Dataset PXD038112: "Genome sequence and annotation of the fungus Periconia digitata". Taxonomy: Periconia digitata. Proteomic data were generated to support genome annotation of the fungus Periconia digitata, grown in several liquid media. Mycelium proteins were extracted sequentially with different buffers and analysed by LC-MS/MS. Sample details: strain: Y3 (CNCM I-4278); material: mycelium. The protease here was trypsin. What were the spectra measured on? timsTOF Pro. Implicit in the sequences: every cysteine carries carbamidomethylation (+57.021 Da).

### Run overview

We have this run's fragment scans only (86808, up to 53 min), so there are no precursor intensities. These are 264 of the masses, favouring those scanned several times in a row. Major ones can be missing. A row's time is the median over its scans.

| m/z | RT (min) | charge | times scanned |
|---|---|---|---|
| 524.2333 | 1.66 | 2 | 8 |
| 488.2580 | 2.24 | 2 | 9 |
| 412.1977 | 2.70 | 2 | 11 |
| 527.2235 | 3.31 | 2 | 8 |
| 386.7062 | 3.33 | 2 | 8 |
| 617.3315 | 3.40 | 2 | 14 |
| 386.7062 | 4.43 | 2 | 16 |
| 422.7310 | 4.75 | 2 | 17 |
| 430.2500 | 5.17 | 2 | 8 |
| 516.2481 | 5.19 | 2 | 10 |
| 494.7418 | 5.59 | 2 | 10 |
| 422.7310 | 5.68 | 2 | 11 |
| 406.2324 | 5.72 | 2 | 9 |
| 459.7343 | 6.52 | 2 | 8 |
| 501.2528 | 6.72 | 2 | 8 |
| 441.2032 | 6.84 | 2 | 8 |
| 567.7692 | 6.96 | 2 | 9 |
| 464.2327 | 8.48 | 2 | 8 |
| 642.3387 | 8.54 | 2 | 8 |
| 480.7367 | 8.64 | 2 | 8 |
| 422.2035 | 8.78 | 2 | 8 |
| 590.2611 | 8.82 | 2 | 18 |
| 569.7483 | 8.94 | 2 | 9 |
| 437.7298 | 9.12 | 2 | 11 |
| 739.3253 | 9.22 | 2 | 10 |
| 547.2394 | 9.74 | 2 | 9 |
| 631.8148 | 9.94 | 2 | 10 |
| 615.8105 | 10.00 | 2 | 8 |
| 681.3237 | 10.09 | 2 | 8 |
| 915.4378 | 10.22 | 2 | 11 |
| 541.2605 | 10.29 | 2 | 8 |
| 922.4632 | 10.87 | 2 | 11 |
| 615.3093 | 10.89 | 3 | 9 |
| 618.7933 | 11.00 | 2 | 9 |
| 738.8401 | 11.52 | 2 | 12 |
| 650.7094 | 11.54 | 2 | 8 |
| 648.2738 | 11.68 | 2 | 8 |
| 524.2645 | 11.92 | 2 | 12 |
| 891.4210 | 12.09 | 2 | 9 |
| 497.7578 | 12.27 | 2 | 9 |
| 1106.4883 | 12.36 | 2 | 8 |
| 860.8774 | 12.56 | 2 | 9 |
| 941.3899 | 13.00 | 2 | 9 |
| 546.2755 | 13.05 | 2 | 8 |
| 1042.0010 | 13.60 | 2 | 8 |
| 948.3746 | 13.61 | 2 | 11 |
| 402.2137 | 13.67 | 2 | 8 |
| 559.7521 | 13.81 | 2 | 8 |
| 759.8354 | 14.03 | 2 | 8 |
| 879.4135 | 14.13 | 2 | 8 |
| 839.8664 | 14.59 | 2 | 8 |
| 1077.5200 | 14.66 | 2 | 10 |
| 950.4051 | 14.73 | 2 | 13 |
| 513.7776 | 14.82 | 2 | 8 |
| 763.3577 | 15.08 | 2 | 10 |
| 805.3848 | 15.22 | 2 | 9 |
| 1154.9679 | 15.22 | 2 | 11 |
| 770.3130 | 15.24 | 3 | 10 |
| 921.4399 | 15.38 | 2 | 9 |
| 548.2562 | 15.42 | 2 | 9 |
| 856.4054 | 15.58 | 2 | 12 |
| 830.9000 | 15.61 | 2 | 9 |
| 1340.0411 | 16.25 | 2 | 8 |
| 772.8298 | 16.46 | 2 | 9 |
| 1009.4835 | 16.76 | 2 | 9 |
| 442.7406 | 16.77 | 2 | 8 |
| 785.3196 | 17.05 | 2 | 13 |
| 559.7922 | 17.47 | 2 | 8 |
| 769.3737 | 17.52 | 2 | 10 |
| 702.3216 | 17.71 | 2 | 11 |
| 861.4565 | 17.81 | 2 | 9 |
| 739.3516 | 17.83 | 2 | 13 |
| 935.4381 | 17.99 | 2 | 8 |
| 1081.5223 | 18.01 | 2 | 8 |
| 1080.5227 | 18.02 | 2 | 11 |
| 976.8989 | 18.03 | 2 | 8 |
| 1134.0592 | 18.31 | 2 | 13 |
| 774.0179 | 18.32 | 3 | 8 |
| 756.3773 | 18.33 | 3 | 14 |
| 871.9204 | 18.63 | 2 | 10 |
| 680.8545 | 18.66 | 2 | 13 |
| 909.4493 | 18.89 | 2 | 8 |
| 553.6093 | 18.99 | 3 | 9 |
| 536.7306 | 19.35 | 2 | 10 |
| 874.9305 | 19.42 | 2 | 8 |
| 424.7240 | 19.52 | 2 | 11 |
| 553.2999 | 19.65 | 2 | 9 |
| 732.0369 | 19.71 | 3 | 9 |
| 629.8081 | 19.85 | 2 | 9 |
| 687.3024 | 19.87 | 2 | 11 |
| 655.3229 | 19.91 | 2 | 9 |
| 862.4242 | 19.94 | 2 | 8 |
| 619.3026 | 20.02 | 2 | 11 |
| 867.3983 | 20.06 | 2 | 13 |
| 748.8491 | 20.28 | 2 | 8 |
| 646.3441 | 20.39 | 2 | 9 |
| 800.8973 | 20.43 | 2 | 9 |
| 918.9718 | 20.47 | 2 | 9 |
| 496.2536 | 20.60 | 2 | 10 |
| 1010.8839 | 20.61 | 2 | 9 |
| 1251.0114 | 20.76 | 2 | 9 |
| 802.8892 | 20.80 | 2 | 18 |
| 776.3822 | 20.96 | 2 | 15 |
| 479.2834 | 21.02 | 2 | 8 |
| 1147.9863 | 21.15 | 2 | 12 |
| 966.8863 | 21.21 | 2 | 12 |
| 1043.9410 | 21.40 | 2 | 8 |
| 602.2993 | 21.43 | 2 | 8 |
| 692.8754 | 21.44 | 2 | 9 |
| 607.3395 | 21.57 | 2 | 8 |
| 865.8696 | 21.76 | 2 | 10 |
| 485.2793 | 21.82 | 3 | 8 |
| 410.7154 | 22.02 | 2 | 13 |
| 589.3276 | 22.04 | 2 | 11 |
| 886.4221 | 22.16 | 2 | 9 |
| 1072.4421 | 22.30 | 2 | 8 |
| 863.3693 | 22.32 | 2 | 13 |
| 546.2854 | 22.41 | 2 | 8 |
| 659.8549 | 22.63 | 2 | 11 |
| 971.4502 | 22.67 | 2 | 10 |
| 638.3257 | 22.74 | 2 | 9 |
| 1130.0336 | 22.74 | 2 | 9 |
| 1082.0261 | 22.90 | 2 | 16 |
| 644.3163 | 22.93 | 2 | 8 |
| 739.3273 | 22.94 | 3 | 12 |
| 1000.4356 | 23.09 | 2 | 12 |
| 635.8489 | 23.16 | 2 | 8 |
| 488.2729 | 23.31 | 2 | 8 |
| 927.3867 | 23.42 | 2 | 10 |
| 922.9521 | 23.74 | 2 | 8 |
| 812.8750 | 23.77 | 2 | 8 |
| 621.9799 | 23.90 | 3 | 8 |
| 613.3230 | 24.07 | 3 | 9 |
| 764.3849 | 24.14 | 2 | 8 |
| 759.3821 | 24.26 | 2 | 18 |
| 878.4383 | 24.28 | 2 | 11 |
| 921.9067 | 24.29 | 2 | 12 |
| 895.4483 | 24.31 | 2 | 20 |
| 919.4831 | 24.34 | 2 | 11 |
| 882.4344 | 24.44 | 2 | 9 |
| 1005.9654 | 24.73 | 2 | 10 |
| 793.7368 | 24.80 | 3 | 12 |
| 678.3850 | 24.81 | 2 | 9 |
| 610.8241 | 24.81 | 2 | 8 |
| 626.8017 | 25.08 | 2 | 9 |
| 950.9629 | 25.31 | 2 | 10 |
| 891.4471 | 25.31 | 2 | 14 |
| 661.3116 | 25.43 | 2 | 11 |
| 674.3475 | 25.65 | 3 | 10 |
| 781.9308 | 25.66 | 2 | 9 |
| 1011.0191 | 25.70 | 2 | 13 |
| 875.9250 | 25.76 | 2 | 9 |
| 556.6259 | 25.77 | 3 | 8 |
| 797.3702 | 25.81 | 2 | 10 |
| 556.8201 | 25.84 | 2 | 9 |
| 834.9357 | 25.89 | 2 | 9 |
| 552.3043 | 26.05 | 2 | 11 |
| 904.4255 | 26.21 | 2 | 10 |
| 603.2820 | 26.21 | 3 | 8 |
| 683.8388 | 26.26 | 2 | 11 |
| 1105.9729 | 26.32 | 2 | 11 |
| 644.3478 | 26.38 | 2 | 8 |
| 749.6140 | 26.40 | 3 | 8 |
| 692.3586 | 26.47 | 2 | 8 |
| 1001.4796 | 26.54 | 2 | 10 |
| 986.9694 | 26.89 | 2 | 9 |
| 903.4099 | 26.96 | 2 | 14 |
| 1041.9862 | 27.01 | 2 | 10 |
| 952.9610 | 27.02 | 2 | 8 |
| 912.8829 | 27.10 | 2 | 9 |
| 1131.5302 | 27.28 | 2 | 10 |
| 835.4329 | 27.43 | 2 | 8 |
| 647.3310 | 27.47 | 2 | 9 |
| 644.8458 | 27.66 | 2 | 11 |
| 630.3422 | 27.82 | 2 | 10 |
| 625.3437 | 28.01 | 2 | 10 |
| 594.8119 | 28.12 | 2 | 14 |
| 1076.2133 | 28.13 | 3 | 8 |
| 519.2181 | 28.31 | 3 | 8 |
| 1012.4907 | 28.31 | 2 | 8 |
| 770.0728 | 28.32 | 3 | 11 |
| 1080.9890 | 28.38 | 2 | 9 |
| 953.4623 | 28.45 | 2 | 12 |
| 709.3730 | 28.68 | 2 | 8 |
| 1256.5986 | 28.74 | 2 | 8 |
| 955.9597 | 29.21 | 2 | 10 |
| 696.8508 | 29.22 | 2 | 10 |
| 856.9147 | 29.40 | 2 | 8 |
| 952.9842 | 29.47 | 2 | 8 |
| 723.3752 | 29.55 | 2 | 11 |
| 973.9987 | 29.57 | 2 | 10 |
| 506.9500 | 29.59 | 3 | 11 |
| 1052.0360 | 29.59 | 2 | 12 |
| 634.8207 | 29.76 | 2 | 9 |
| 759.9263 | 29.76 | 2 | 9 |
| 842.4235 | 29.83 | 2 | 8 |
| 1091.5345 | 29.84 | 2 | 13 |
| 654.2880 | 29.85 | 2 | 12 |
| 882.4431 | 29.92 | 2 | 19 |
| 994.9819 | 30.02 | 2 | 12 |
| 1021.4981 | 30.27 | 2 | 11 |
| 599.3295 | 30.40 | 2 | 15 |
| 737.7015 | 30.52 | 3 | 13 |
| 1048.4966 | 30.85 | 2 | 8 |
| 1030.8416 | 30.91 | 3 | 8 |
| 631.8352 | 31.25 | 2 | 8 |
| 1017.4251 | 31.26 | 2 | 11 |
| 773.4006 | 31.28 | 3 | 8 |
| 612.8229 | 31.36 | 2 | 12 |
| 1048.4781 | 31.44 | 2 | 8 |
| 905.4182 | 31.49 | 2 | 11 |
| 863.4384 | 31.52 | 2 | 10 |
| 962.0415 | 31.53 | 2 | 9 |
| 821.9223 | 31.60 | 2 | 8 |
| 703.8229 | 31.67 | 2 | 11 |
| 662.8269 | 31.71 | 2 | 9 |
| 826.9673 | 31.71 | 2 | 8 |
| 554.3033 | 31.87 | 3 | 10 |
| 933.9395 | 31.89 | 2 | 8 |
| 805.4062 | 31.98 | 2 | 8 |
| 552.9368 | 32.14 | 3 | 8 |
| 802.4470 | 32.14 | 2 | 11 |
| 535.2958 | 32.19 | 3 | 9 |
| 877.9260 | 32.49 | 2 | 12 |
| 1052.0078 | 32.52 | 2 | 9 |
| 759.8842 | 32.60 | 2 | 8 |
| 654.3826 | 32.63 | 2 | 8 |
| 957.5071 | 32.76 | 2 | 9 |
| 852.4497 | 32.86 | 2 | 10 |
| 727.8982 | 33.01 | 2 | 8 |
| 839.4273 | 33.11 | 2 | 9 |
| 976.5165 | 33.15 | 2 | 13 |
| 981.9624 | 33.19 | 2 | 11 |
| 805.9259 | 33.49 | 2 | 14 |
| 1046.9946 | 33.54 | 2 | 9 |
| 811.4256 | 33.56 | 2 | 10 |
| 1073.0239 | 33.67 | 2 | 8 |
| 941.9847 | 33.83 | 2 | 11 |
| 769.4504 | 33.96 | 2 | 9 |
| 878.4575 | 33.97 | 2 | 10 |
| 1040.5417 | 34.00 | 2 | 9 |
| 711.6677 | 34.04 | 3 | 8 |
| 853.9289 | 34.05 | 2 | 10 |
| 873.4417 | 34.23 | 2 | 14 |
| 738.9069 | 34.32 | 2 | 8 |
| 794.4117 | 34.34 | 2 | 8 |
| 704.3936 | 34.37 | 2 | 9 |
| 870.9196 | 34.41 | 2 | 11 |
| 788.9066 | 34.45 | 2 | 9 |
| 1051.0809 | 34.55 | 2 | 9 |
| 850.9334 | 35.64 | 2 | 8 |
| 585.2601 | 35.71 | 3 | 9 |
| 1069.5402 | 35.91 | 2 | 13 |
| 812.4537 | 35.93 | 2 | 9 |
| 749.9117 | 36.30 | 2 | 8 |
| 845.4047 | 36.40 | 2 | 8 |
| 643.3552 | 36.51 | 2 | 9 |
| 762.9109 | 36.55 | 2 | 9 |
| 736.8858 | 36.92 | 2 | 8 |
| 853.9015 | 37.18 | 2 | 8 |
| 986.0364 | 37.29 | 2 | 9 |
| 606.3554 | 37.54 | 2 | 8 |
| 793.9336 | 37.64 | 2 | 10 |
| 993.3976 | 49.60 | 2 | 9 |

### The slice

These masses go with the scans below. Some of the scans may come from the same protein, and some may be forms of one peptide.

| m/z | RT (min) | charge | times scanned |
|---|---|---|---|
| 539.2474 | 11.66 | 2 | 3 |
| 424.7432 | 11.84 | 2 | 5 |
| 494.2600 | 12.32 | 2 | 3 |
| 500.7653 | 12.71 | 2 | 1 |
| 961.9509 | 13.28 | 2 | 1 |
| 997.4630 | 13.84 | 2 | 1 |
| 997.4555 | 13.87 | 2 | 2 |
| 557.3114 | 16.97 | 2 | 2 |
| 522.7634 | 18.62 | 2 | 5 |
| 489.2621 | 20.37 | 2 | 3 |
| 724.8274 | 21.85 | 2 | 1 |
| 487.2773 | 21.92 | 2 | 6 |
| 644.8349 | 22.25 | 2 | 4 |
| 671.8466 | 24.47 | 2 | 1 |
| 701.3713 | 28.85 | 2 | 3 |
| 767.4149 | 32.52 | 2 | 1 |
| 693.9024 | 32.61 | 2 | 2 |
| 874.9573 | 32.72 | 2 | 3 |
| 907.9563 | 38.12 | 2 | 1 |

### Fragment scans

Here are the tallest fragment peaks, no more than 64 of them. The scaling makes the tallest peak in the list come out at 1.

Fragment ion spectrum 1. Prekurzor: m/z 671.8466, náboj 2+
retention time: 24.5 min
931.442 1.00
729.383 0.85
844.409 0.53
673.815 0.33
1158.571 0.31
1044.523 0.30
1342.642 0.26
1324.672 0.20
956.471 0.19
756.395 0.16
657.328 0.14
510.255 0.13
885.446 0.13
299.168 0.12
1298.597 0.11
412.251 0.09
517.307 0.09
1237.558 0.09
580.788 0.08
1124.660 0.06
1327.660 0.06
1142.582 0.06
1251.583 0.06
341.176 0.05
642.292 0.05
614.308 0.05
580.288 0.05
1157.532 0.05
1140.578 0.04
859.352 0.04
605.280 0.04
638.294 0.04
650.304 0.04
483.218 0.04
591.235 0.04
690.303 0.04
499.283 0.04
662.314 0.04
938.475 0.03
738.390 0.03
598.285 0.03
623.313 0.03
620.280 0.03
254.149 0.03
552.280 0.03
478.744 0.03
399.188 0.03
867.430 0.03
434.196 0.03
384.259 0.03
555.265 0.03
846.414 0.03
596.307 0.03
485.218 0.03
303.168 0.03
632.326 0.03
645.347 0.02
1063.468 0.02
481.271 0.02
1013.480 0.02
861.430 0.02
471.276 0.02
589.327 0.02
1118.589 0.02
Interpreted peaks:
299.168  b3
384.259  a4
412.251  b4
481.271  b5-18
499.283  b5
517.307  y4
596.307  b6-18
614.308  b6
632.326  y5
729.383  y6
844.409  y7
931.442  y8
1044.523  y9
1158.571  y10
Best candidate: AINLSDPDTLQR
Probability correct: 99%
Protein: Eukaryotic translation initiation factor 3 subunit A (TIF32, A0A9W4UKF9)

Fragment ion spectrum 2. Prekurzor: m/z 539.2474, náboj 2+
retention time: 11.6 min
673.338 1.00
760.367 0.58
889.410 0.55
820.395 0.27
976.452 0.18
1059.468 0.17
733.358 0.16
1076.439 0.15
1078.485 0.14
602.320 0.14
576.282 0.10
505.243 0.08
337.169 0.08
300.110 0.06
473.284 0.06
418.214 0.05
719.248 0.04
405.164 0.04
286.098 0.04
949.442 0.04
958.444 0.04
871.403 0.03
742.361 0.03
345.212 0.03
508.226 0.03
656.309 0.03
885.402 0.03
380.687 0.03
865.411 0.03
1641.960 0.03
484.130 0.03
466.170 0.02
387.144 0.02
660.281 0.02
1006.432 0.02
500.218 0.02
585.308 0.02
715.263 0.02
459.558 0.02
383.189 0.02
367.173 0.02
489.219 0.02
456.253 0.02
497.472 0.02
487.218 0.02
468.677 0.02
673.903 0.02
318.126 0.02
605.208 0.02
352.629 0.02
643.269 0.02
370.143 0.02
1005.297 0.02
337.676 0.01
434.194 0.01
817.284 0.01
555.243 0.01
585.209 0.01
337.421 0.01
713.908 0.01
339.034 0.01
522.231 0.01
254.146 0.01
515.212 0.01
Interpreted peaks:
318.126  b3
337.169  y6^2
380.687  y7^2
387.144  b4-18
405.164  b4
418.214  y3
505.243  y4
555.243  b6-18
576.282  y5
656.309  y6-17
660.281  b7
673.338  y6
742.361  y7-18
760.367  y7
871.403  y8-18
889.410  y8
958.444  y9-18
976.452  y9
Best candidate: TSESPASGWR
Probability correct: 99%
Protein: Eukaryotic translation initiation factor 3 subunit A (TIF32, A0A9W4UKF9)

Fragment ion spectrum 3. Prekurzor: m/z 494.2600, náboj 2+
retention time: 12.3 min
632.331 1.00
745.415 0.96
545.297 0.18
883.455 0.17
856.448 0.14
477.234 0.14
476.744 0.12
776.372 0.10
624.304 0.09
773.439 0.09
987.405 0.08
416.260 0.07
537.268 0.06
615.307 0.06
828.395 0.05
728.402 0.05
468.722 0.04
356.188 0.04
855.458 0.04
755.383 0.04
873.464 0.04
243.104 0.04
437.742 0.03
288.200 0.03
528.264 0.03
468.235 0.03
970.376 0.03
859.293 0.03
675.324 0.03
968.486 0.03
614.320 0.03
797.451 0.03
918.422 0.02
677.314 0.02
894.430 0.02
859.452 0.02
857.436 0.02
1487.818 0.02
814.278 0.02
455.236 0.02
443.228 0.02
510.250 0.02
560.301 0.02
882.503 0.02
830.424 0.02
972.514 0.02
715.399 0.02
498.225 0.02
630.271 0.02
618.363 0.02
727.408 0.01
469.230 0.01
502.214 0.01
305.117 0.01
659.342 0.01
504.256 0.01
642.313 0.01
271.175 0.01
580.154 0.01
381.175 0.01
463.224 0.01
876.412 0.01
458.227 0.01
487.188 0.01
Interpreted peaks:
243.104  b2
271.175  y2-17
288.200  y2
356.188  b3
416.260  y3
443.228  b4
528.264  y4-17
545.297  y4
614.320  y5-18
615.307  y5-17
632.331  y5
727.408  y6-18
728.402  y6-17
745.415  y6
855.458  y7-18
856.448  y7-17
873.464  y7
Best candidate: NQLSEQLR
Probability correct: 99%
Protein: Eukaryotic translation initiation factor 3 subunit A (TIF32, A0A9W4UKF9)

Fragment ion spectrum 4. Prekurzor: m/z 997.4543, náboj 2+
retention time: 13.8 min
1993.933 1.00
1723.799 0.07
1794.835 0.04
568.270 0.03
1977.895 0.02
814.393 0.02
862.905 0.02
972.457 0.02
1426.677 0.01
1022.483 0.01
Interpreted peaks:
568.270  b6
814.393  y8
972.457  y10
1022.483  b11
1426.677  y15
1723.799  y18
1794.835  y19
1993.933  precursor
Best candidate: AQAPAEPSQAAASPSEADAPK
Probability correct: 90%
Protein: Eukaryotic translation initiation factor 3 subunit A (TIF32, A0A9W4UKF9)

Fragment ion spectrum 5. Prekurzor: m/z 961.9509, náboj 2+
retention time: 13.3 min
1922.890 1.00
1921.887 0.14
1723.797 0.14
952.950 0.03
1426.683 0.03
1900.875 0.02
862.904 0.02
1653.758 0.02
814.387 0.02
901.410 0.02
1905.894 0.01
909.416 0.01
Compared with scan 4, this peptide measures about 71.01 Da lighter. The peaks in common include scan 4's y8, y15 and y18.
Interpreted peaks:
814.387  y8
901.410  y9
952.950  precursor-18^2
1426.683  y15
1723.797  y18
Best candidate: QAPAEPSQAAASPSEADAPK
Probability correct: 60%
Protein: Eukaryotic translation initiation factor 3 subunit A (TIF32, A0A9W4UKF9), if the peptide is right

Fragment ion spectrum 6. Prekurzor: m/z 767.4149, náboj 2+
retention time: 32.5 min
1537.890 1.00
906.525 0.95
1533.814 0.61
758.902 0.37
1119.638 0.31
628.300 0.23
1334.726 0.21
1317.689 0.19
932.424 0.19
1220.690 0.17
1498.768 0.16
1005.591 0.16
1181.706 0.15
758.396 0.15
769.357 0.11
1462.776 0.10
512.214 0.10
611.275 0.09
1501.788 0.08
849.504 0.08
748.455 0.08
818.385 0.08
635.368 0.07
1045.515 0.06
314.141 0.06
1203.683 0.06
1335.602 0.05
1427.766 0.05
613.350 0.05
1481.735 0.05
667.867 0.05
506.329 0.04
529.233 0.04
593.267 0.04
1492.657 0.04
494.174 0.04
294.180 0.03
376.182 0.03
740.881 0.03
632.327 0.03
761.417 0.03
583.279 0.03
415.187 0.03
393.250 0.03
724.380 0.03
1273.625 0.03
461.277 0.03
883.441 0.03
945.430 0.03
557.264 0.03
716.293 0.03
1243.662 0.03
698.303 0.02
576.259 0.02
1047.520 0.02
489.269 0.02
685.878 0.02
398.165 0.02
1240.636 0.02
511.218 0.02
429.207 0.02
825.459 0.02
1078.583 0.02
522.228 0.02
Interpreted peaks:
294.180  y2
314.141  b3
393.250  y3
398.165  b4-17
415.187  b4
429.207  internal-NTNV
489.269  internal-ELVF
506.329  y4
511.218  b5-18
512.214  b5-17
529.233  b5
611.275  b6-17
628.300  b6
635.368  y5
667.867  y12^2
748.455  y6
758.396  precursor-18^2
758.902  precursor-17^2
849.504  y7
906.525  y8
1005.591  y9
1119.638  y10
1220.690  y11
1240.636  b12
1317.689  y12-17
1334.726  y12
1462.776  y13
1533.814  precursor
Best candidate: AQNTNVGTIELVFK
Probability correct: 99%
Protein: Eukaryotic translation initiation factor 3 subunit A (TIF32, A0A9W4UKF9)

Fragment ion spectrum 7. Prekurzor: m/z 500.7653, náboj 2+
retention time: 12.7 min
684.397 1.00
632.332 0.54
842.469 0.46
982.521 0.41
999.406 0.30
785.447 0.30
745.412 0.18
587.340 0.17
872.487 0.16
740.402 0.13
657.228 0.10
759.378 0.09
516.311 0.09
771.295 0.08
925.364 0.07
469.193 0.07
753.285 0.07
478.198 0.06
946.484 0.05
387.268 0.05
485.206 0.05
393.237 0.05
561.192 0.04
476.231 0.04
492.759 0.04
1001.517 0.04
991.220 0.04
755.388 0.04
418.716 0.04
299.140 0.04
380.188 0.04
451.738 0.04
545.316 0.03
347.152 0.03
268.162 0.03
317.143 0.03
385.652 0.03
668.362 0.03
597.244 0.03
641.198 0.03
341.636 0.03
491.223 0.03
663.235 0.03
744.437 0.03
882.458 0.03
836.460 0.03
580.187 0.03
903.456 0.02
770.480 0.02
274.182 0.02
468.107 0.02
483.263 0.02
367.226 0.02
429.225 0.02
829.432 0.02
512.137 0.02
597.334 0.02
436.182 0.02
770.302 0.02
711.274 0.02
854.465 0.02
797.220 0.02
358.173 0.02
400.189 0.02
Interpreted peaks:
274.182  y2
317.143  b3
387.268  y3
516.311  y4
587.340  y5
597.244  b6-17
684.397  y6
785.447  y7
854.465  y8-18
872.487  y8
Best candidate: QSTPAEIVR
Probability correct: 99%
Protein: Eukaryotic translation initiation factor 3 subunit A (TIF32, A0A9W4UKF9)

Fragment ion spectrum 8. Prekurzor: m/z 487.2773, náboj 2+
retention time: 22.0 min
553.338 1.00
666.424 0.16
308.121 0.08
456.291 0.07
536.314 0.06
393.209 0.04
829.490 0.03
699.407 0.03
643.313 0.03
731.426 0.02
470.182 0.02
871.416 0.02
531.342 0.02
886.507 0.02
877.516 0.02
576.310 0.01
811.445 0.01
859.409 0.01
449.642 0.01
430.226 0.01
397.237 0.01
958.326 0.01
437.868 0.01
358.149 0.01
Interpreted peaks:
308.121  b3
456.291  y4
536.314  y5-17
553.338  y5
666.424  y6
829.490  y7
886.507  y8
Best candidate: SGYIPPALR
Probability correct: 99%
Protein: Eukaryotic translation initiation factor 3 subunit A (TIF32, A0A9W4UKF9)

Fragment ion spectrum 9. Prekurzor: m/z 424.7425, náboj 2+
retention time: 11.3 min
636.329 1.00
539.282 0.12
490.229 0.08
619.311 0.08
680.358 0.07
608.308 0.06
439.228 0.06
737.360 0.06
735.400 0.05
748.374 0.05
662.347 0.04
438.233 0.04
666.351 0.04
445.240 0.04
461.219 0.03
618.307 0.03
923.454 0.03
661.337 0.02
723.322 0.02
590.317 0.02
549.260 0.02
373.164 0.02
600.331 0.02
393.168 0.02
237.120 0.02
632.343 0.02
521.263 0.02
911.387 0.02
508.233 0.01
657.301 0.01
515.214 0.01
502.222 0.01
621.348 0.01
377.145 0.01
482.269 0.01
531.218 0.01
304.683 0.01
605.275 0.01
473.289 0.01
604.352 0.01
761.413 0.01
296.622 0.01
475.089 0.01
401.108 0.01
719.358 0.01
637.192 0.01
Interpreted peaks:
438.233  y3
490.229  internal-PTYQ
521.263  y4-18
539.282  y4
619.311  y5-17
636.329  y5
735.400  y6
Best candidate: LVPTYQK
Probability correct: 95%
Protein: Eukaryotic translation initiation factor 3 subunit A (TIF32, A0A9W4UKF9)

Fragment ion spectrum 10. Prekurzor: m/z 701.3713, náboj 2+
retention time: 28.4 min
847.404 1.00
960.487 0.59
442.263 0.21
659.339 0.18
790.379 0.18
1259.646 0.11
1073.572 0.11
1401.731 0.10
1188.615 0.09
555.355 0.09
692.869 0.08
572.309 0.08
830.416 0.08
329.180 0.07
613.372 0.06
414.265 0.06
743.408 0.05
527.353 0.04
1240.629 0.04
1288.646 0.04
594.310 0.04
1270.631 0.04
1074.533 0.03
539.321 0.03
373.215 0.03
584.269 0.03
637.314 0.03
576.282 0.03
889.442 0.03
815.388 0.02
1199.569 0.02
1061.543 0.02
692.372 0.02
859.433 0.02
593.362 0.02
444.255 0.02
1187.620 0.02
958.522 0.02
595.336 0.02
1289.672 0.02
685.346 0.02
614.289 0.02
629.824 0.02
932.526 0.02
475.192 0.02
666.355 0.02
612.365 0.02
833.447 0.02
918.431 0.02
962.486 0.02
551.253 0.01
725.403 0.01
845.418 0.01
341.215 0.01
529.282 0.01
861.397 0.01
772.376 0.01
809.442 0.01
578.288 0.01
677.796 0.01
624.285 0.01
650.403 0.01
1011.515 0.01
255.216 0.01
Interpreted peaks:
329.180  b3
341.215  internal-NLL
373.215  y3
414.265  a4
442.263  b4
444.255  y4
527.353  a5
555.355  b5
572.309  y5
594.310  y11^2
595.336  b6-17
612.365  b6
659.339  y6
692.372  precursor-18^2
692.869  precursor-17^2
725.403  b7-18
743.408  b7
772.376  y7-18
790.379  y7
847.404  y8
960.487  y9
1011.515  b10-18
1073.572  y10
1187.620  y11
1270.631  y12-18
1288.646  y12
Best candidate: LTNLLGMSQAPTR
Probability correct: 99%
Protein: Eukaryotic translation initiation factor 3 subunit A (TIF32, A0A9W4UKF9)

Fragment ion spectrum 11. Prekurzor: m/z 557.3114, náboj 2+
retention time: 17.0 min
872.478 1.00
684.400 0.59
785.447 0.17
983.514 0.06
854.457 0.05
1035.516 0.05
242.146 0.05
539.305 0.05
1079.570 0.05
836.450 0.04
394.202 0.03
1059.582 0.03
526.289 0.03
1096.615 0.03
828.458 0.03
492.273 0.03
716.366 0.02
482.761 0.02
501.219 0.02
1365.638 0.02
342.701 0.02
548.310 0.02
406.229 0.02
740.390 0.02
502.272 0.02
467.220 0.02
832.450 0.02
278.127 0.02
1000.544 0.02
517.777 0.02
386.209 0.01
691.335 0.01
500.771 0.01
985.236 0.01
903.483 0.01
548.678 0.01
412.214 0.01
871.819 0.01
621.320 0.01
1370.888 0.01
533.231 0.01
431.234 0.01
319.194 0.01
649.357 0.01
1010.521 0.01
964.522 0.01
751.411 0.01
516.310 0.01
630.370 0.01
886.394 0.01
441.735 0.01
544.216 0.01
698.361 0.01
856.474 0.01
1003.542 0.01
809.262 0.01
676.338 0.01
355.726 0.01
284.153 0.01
Compared with scan 7, the neutral mass is about 113.09 Da heavier. The peaks in common include that scan's y4, y6, y7 and y8.
Interpreted peaks:
242.146  b2
342.701  y6^2
412.214  b4-18
500.771  y9^2
516.310  y4
548.310  precursor-18^2
684.400  y6
785.447  y7
872.478  y8
983.514  y9-17
1000.544  y9
Best candidate: LQSTPAEIVR
Probability correct: 99%
Protein: Eukaryotic translation initiation factor 3 subunit A (TIF32, A0A9W4UKF9)

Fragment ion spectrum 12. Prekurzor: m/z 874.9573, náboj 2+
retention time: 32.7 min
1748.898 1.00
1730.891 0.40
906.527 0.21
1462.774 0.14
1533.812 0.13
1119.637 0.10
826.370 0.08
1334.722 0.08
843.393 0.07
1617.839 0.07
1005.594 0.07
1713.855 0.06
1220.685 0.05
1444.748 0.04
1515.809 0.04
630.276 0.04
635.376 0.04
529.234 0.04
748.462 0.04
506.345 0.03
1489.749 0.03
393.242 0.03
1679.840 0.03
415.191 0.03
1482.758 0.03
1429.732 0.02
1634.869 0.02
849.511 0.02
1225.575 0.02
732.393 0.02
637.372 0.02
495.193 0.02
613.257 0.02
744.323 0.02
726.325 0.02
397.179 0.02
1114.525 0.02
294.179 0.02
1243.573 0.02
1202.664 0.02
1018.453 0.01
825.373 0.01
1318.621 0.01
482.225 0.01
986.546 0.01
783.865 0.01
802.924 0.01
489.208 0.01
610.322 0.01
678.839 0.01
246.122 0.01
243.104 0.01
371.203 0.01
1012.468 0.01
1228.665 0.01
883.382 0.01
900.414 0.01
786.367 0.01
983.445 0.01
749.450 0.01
Relative to scan 6, the neutral mass is about 215.08 Da heavier. Recurring here: scan 6's y6, y7, y8, y9, y10, y11, y12 and y13. Shifted by that mass: scan 6's b3 to 529.234 (b5 here), b4 to 630.276 (b6 here), b5 to 744.323 (b7 here), b6 to 843.393 (b8 here).
Interpreted peaks:
294.179  y2
393.242  y3
397.179  b4-18
415.191  b4
529.234  b5
613.257  b6-17
630.276  b6
635.376  y5
744.323  b7
748.462  y6
825.373  b8-18
826.370  b8-17
843.393  b8
849.511  y7
883.382  b9-17
900.414  b9
906.527  y8
983.445  b10-18
1005.594  y9
1119.637  y10
1202.664  y11-18
1220.685  y11
1225.575  b12-18
1243.573  b12
1334.722  y12
1462.774  y13
1515.809  y14-18
1533.812  y14
1617.839  y15-17
1634.869  y15
Best candidate: NTAQNTNVGTIELVFK
Probability correct: 99%
Protein: Eukaryotic translation initiation factor 3 subunit A (TIF32, A0A9W4UKF9)

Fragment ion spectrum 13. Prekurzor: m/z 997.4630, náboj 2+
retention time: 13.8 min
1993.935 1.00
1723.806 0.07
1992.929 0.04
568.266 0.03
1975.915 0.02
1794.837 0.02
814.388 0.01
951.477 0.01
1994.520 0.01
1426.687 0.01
Same precursor as scan 4 and at about the same time. Recurring here: that scan's b6, y8, y15, y18 and y19.
Interpreted peaks:
568.266  b6
814.388  y8
1426.687  y15
1723.806  y18
1794.837  y19
1993.935  precursor
Best candidate: AQAPAEPSQAAASPSEADAPK
Probability correct: 60%
Protein: Eukaryotic translation initiation factor 3 subunit A (TIF32, A0A9W4UKF9), if the peptide is right

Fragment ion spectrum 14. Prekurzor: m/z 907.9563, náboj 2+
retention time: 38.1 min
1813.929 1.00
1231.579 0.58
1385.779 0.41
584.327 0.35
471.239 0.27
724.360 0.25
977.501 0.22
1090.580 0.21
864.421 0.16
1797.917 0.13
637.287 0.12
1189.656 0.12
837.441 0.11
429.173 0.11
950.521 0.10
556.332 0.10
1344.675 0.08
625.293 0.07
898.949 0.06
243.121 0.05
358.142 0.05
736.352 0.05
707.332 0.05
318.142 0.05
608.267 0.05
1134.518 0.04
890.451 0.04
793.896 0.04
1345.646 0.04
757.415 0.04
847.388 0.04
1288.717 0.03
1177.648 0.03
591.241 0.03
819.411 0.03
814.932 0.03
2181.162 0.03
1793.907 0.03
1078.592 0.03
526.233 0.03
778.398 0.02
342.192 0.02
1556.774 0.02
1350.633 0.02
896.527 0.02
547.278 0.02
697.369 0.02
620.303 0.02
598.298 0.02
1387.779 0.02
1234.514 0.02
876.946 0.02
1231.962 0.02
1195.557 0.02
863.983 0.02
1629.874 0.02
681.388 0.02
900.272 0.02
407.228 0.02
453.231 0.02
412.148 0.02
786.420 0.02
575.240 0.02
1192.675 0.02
Interpreted peaks:
453.231  b4-18
471.239  b4
547.278  y5
556.332  a5
584.327  b5
681.388  b6
793.896  y14^2
890.451  y8
898.949  precursor-18^2
1134.518  y10
1231.579  y11
1344.675  y12
Best candidate: IDLEIPEDITELDSGR
Probability correct: 90%
Protein: Eukaryotic translation initiation factor 3 subunit A (TIF32, A0A9W4UKF9)

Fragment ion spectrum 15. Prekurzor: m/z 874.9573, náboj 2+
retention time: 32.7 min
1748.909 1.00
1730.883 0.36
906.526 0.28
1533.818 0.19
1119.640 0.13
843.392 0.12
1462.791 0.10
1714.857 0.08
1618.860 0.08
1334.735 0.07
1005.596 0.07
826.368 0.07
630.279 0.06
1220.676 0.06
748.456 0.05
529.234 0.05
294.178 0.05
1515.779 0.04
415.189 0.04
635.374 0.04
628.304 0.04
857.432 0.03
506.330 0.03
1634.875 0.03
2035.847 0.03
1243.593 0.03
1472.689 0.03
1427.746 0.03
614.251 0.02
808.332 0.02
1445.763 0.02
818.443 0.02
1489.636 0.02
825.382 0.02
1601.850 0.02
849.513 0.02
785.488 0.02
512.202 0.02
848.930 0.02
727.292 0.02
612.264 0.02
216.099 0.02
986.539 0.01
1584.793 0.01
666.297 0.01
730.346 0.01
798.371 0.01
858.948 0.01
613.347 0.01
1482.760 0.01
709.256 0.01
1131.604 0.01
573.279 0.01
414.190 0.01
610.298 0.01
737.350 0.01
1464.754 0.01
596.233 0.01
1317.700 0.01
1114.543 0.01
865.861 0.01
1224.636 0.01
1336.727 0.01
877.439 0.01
Same precursor as scan 12 and at about the same time. Recurring here: scan 12's y8, y9, y10, y11, y12, y13, y14 and y15.
Interpreted peaks:
216.099  b2
294.178  y2
415.189  b4
506.330  y4
512.202  b5-17
529.234  b5
612.264  b6-18
630.279  b6
635.374  y5
727.292  b7-17
748.456  y6
825.382  b8-18
826.368  b8-17
843.392  b8
849.513  y7
906.526  y8
1005.596  y9
1114.543  b11
1119.640  y10
1220.676  y11
1243.593  b12
1317.700  y12-17
1334.735  y12
1445.763  y13-17
1462.791  y13
1533.818  y14
1584.793  b15-18
1634.875  y15
1748.909  precursor
Best candidate: NTAQNTNVGTIELVFK
Probability correct: 99%
Protein: Eukaryotic translation initiation factor 3 subunit A (TIF32, A0A9W4UKF9)

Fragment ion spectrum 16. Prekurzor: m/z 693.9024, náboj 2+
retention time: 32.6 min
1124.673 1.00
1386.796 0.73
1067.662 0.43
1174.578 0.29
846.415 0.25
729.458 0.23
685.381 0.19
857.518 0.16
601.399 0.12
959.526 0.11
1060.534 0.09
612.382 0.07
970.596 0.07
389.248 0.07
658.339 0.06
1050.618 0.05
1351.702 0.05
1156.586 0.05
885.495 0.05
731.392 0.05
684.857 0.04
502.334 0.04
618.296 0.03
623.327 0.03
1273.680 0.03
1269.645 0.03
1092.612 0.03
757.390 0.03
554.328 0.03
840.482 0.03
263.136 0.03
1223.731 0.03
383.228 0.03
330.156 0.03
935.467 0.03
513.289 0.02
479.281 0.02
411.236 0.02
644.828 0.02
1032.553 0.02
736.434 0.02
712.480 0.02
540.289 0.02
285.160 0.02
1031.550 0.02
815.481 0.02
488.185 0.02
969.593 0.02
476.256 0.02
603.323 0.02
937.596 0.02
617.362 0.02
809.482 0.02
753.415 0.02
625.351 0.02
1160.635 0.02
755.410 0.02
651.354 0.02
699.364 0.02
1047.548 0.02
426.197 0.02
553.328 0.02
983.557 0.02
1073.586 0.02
Interpreted peaks:
263.136  b2
389.248  y3
502.334  y4
554.328  y10-17^2
601.399  y5
612.382  y11^2
685.381  precursor-17^2
729.458  y6
840.482  y7-17
857.518  y7
885.495  b8
970.596  y8
1050.618  y9-17
1067.662  y9
1124.673  y10
1223.731  y11
1386.796  precursor
Best candidate: YVGPLQQVILTR
Probability correct: 99%
Protein: Eukaryotic translation initiation factor 3 subunit A (TIF32, A0A9W4UKF9)

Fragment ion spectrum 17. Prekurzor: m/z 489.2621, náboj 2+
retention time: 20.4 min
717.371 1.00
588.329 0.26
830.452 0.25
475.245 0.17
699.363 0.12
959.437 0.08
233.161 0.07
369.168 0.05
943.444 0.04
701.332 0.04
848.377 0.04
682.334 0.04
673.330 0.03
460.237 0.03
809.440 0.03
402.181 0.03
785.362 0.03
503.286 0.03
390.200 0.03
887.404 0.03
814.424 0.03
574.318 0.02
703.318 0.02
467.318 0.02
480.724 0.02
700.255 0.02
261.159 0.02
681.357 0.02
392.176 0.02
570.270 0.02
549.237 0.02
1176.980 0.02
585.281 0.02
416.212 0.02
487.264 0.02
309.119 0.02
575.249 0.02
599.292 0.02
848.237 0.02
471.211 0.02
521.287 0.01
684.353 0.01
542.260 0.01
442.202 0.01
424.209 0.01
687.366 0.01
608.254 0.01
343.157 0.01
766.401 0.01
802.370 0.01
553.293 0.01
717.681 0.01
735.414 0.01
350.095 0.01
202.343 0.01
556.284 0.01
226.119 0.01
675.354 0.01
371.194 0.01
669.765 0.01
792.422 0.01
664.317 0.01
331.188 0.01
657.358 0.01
Interpreted peaks:
233.161  a2
261.159  b2
390.200  b3
475.245  y4
503.286  b4
574.318  b5
588.329  y5
699.363  y6-18
717.371  y6
830.452  y7
Best candidate: FIELAEQK
Probability correct: 99%
Protein: Eukaryotic translation initiation factor 3 subunit A (TIF32, A0A9W4UKF9)

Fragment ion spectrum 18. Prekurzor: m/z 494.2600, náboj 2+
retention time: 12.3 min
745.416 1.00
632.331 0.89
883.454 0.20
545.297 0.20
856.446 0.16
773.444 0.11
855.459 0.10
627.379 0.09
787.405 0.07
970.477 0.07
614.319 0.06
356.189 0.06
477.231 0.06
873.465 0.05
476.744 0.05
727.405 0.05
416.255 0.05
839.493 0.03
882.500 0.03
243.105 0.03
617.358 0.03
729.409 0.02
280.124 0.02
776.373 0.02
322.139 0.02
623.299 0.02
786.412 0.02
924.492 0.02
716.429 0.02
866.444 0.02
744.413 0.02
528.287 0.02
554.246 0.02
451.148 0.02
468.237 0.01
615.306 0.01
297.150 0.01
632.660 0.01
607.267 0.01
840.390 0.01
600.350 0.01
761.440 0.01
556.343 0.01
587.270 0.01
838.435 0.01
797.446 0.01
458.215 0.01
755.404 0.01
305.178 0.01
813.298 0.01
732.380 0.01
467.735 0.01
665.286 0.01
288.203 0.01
The same precursor as scan 3 and at about the same time. Recurring here: scan 3's b2, b3, y2, y3, y4, y5, y6 and y7.
Interpreted peaks:
243.105  b2
288.203  y2
356.189  b3
416.255  y3
545.297  y4
554.246  b5-18
614.319  y5-18
615.306  y5-17
632.331  y5
727.405  y6-18
745.416  y6
855.459  y7-18
856.446  y7-17
873.465  y7
Best candidate: NQLSEQLR
Probability correct: 99%
Protein: Eukaryotic translation initiation factor 3 subunit A (TIF32, A0A9W4UKF9)

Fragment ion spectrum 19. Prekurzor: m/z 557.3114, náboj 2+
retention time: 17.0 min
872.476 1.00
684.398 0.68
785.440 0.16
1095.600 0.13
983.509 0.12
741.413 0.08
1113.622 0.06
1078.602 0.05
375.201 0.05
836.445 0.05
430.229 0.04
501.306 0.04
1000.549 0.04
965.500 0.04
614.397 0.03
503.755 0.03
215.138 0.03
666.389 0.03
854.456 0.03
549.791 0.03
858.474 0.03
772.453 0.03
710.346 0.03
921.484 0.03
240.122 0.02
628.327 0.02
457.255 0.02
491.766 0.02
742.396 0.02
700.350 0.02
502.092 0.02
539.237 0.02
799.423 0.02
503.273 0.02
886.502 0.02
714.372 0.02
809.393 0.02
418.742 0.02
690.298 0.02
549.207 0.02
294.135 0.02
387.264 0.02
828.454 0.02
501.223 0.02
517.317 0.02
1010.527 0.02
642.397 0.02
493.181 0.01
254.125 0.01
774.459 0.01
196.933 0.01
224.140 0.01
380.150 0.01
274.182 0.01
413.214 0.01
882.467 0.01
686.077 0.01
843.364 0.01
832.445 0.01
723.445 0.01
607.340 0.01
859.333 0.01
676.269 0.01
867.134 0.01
The same precursor as scan 11 and at about the same time. Shared peaks include scan 11's y6, y7, y8 and y9.
Interpreted peaks:
224.140  b2-18
274.182  y2
387.264  y3
430.229  b4
491.766  y9-18^2
666.389  y6-18
684.398  y6
710.346  b7-17
785.440  y7
854.456  y8-18
872.476  y8
921.484  b9-18
983.509  y9-17
1000.549  y9
1113.622  precursor
Best candidate: LQSTPAEIVR
Probability correct: 99%
Protein: Eukaryotic translation initiation factor 3 subunit A (TIF32, A0A9W4UKF9)

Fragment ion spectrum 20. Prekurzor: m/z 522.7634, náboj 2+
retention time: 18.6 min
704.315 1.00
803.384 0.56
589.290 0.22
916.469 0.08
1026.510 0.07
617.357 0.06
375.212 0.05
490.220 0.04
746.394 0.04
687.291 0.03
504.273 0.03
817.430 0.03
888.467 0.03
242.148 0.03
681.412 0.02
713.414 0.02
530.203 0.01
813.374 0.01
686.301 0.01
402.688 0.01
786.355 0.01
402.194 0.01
Interpreted peaks:
242.148  b3
402.194  y7^2
490.220  y4
589.290  y5
686.301  y6-18
687.291  y6-17
704.315  y6
786.355  y7-17
803.384  y7
916.469  y8
Best candidate: GALVDVDEAR
Probability correct: 99%
Protein: Eukaryotic translation initiation factor 3 subunit A (TIF32, A0A9W4UKF9)

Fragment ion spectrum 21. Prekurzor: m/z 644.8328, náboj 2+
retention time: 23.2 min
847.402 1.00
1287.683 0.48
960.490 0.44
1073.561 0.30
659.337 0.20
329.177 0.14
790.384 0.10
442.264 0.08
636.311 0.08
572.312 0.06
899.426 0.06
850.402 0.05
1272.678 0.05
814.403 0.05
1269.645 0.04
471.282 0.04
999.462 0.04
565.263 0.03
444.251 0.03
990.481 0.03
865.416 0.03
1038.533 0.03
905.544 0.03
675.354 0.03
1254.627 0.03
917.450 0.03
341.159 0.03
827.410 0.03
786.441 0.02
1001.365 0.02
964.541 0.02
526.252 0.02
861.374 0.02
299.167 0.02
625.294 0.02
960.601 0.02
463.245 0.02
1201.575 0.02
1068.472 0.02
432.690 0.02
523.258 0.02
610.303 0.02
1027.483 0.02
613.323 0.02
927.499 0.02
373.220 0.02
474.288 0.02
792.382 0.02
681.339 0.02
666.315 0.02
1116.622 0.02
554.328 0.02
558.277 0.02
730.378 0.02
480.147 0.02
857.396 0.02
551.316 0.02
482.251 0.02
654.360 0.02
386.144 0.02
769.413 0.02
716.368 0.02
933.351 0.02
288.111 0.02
Relative to scan 10, this peptide measures about 113.08 Da lighter. Recurring here: scan 10's y3, y4, y5, y6, y7, y8, y9 and y10. Moved by the same mass: that scan's b4 to 329.177 (b3 here).
Interpreted peaks:
329.177  b3
373.220  y3
442.264  b4
444.251  y4
482.251  b5-17
572.312  y5
636.311  precursor-17^2
659.337  y6
790.384  y7
827.410  b8-18
847.402  y8
899.426  b9-17
960.490  y9
1073.561  y10
Best candidate: TNLLGMSQAPTR
Probability correct: 99%
Protein: Eukaryotic translation initiation factor 3 subunit A (TIF32, A0A9W4UKF9)

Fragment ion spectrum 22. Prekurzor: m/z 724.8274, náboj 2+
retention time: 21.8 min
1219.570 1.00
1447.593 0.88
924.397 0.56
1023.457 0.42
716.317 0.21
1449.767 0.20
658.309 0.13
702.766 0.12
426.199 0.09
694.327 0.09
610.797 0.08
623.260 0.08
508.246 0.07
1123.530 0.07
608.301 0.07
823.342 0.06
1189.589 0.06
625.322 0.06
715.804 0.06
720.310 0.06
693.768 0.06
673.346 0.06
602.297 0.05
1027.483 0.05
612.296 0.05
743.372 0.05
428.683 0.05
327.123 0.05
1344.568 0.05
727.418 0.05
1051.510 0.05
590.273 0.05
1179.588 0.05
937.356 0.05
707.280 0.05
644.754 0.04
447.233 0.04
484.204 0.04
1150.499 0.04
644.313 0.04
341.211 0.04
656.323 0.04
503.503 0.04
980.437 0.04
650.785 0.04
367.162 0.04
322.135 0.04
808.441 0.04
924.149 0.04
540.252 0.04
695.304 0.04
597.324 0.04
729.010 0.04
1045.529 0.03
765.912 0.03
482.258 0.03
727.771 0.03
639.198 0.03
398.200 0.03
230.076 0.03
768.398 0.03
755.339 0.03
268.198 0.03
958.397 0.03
Interpreted peaks:
230.076  b2
327.123  b3
398.200  a4
426.199  b4
508.246  y4
597.324  internal-PVVTEA
608.301  b6-18
623.260  y5
658.309  y12-18^2
716.317  precursor-17^2
755.339  b7
823.342  y7
924.397  y8
1023.457  y9
1219.570  y11
Best candidate: DNPVVTEADMTEK
Probability correct: 99%
Protein: Eukaryotic translation initiation factor 3 subunit A (TIF32, A0A9W4UKF9)

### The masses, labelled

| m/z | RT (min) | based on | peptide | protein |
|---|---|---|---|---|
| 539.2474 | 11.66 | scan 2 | TSESPASGWR | TIF32 |
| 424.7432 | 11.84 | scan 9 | LVPTYQK | TIF32 |
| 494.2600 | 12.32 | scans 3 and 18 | NQLSEQLR | TIF32 |
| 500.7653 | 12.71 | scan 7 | QSTPAEIVR | TIF32 |
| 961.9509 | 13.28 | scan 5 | QAPAEPSQAAASPSEADAPK (uncertain) | TIF32, if the peptide is right |
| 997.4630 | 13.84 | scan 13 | AQAPAEPSQAAASPSEADAPK (uncertain) | TIF32, if the peptide is right |
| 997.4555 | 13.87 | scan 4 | AQAPAEPSQAAASPSEADAPK | TIF32 |
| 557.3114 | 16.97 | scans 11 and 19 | LQSTPAEIVR | TIF32 |
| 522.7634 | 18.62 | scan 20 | GALVDVDEAR | TIF32 |
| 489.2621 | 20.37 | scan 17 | FIELAEQK | TIF32 |
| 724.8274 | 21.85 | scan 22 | DNPVVTEADMTEK | TIF32 |
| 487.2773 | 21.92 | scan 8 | SGYIPPALR | TIF32 |
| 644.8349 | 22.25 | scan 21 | TNLLGMSQAPTR | TIF32 |
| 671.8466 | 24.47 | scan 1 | AINLSDPDTLQR | TIF32 |
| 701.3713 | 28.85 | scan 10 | LTNLLGMSQAPTR | TIF32 |
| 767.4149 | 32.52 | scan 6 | AQNTNVGTIELVFK | TIF32 |
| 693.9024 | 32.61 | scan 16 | YVGPLQQVILTR | TIF32 |
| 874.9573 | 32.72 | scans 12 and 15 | NTAQNTNVGTIELVFK | TIF32 |
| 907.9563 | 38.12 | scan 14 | IDLEIPEDITELDSGR | TIF32 |

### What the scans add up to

- Scans 1, 2, 3, 4, 6, 7, 8, 9, 10, 11, 12, 14, 15, 16, 17, 18, 19, 20, 21 and 22: 17 peptides of Eukaryotic translation initiation factor 3 subunit A (TIF32, A0A9W4UKF9). These scans cover residues 78-93, 95-102, 228-239, 330-342, 363-372, 379-391, 447-458, 548-557, 685-700, 714-721, 785-791, 947-967, 969-977 and 980-989 of its 1084 residues. Scans 5 and 13 may belong here too.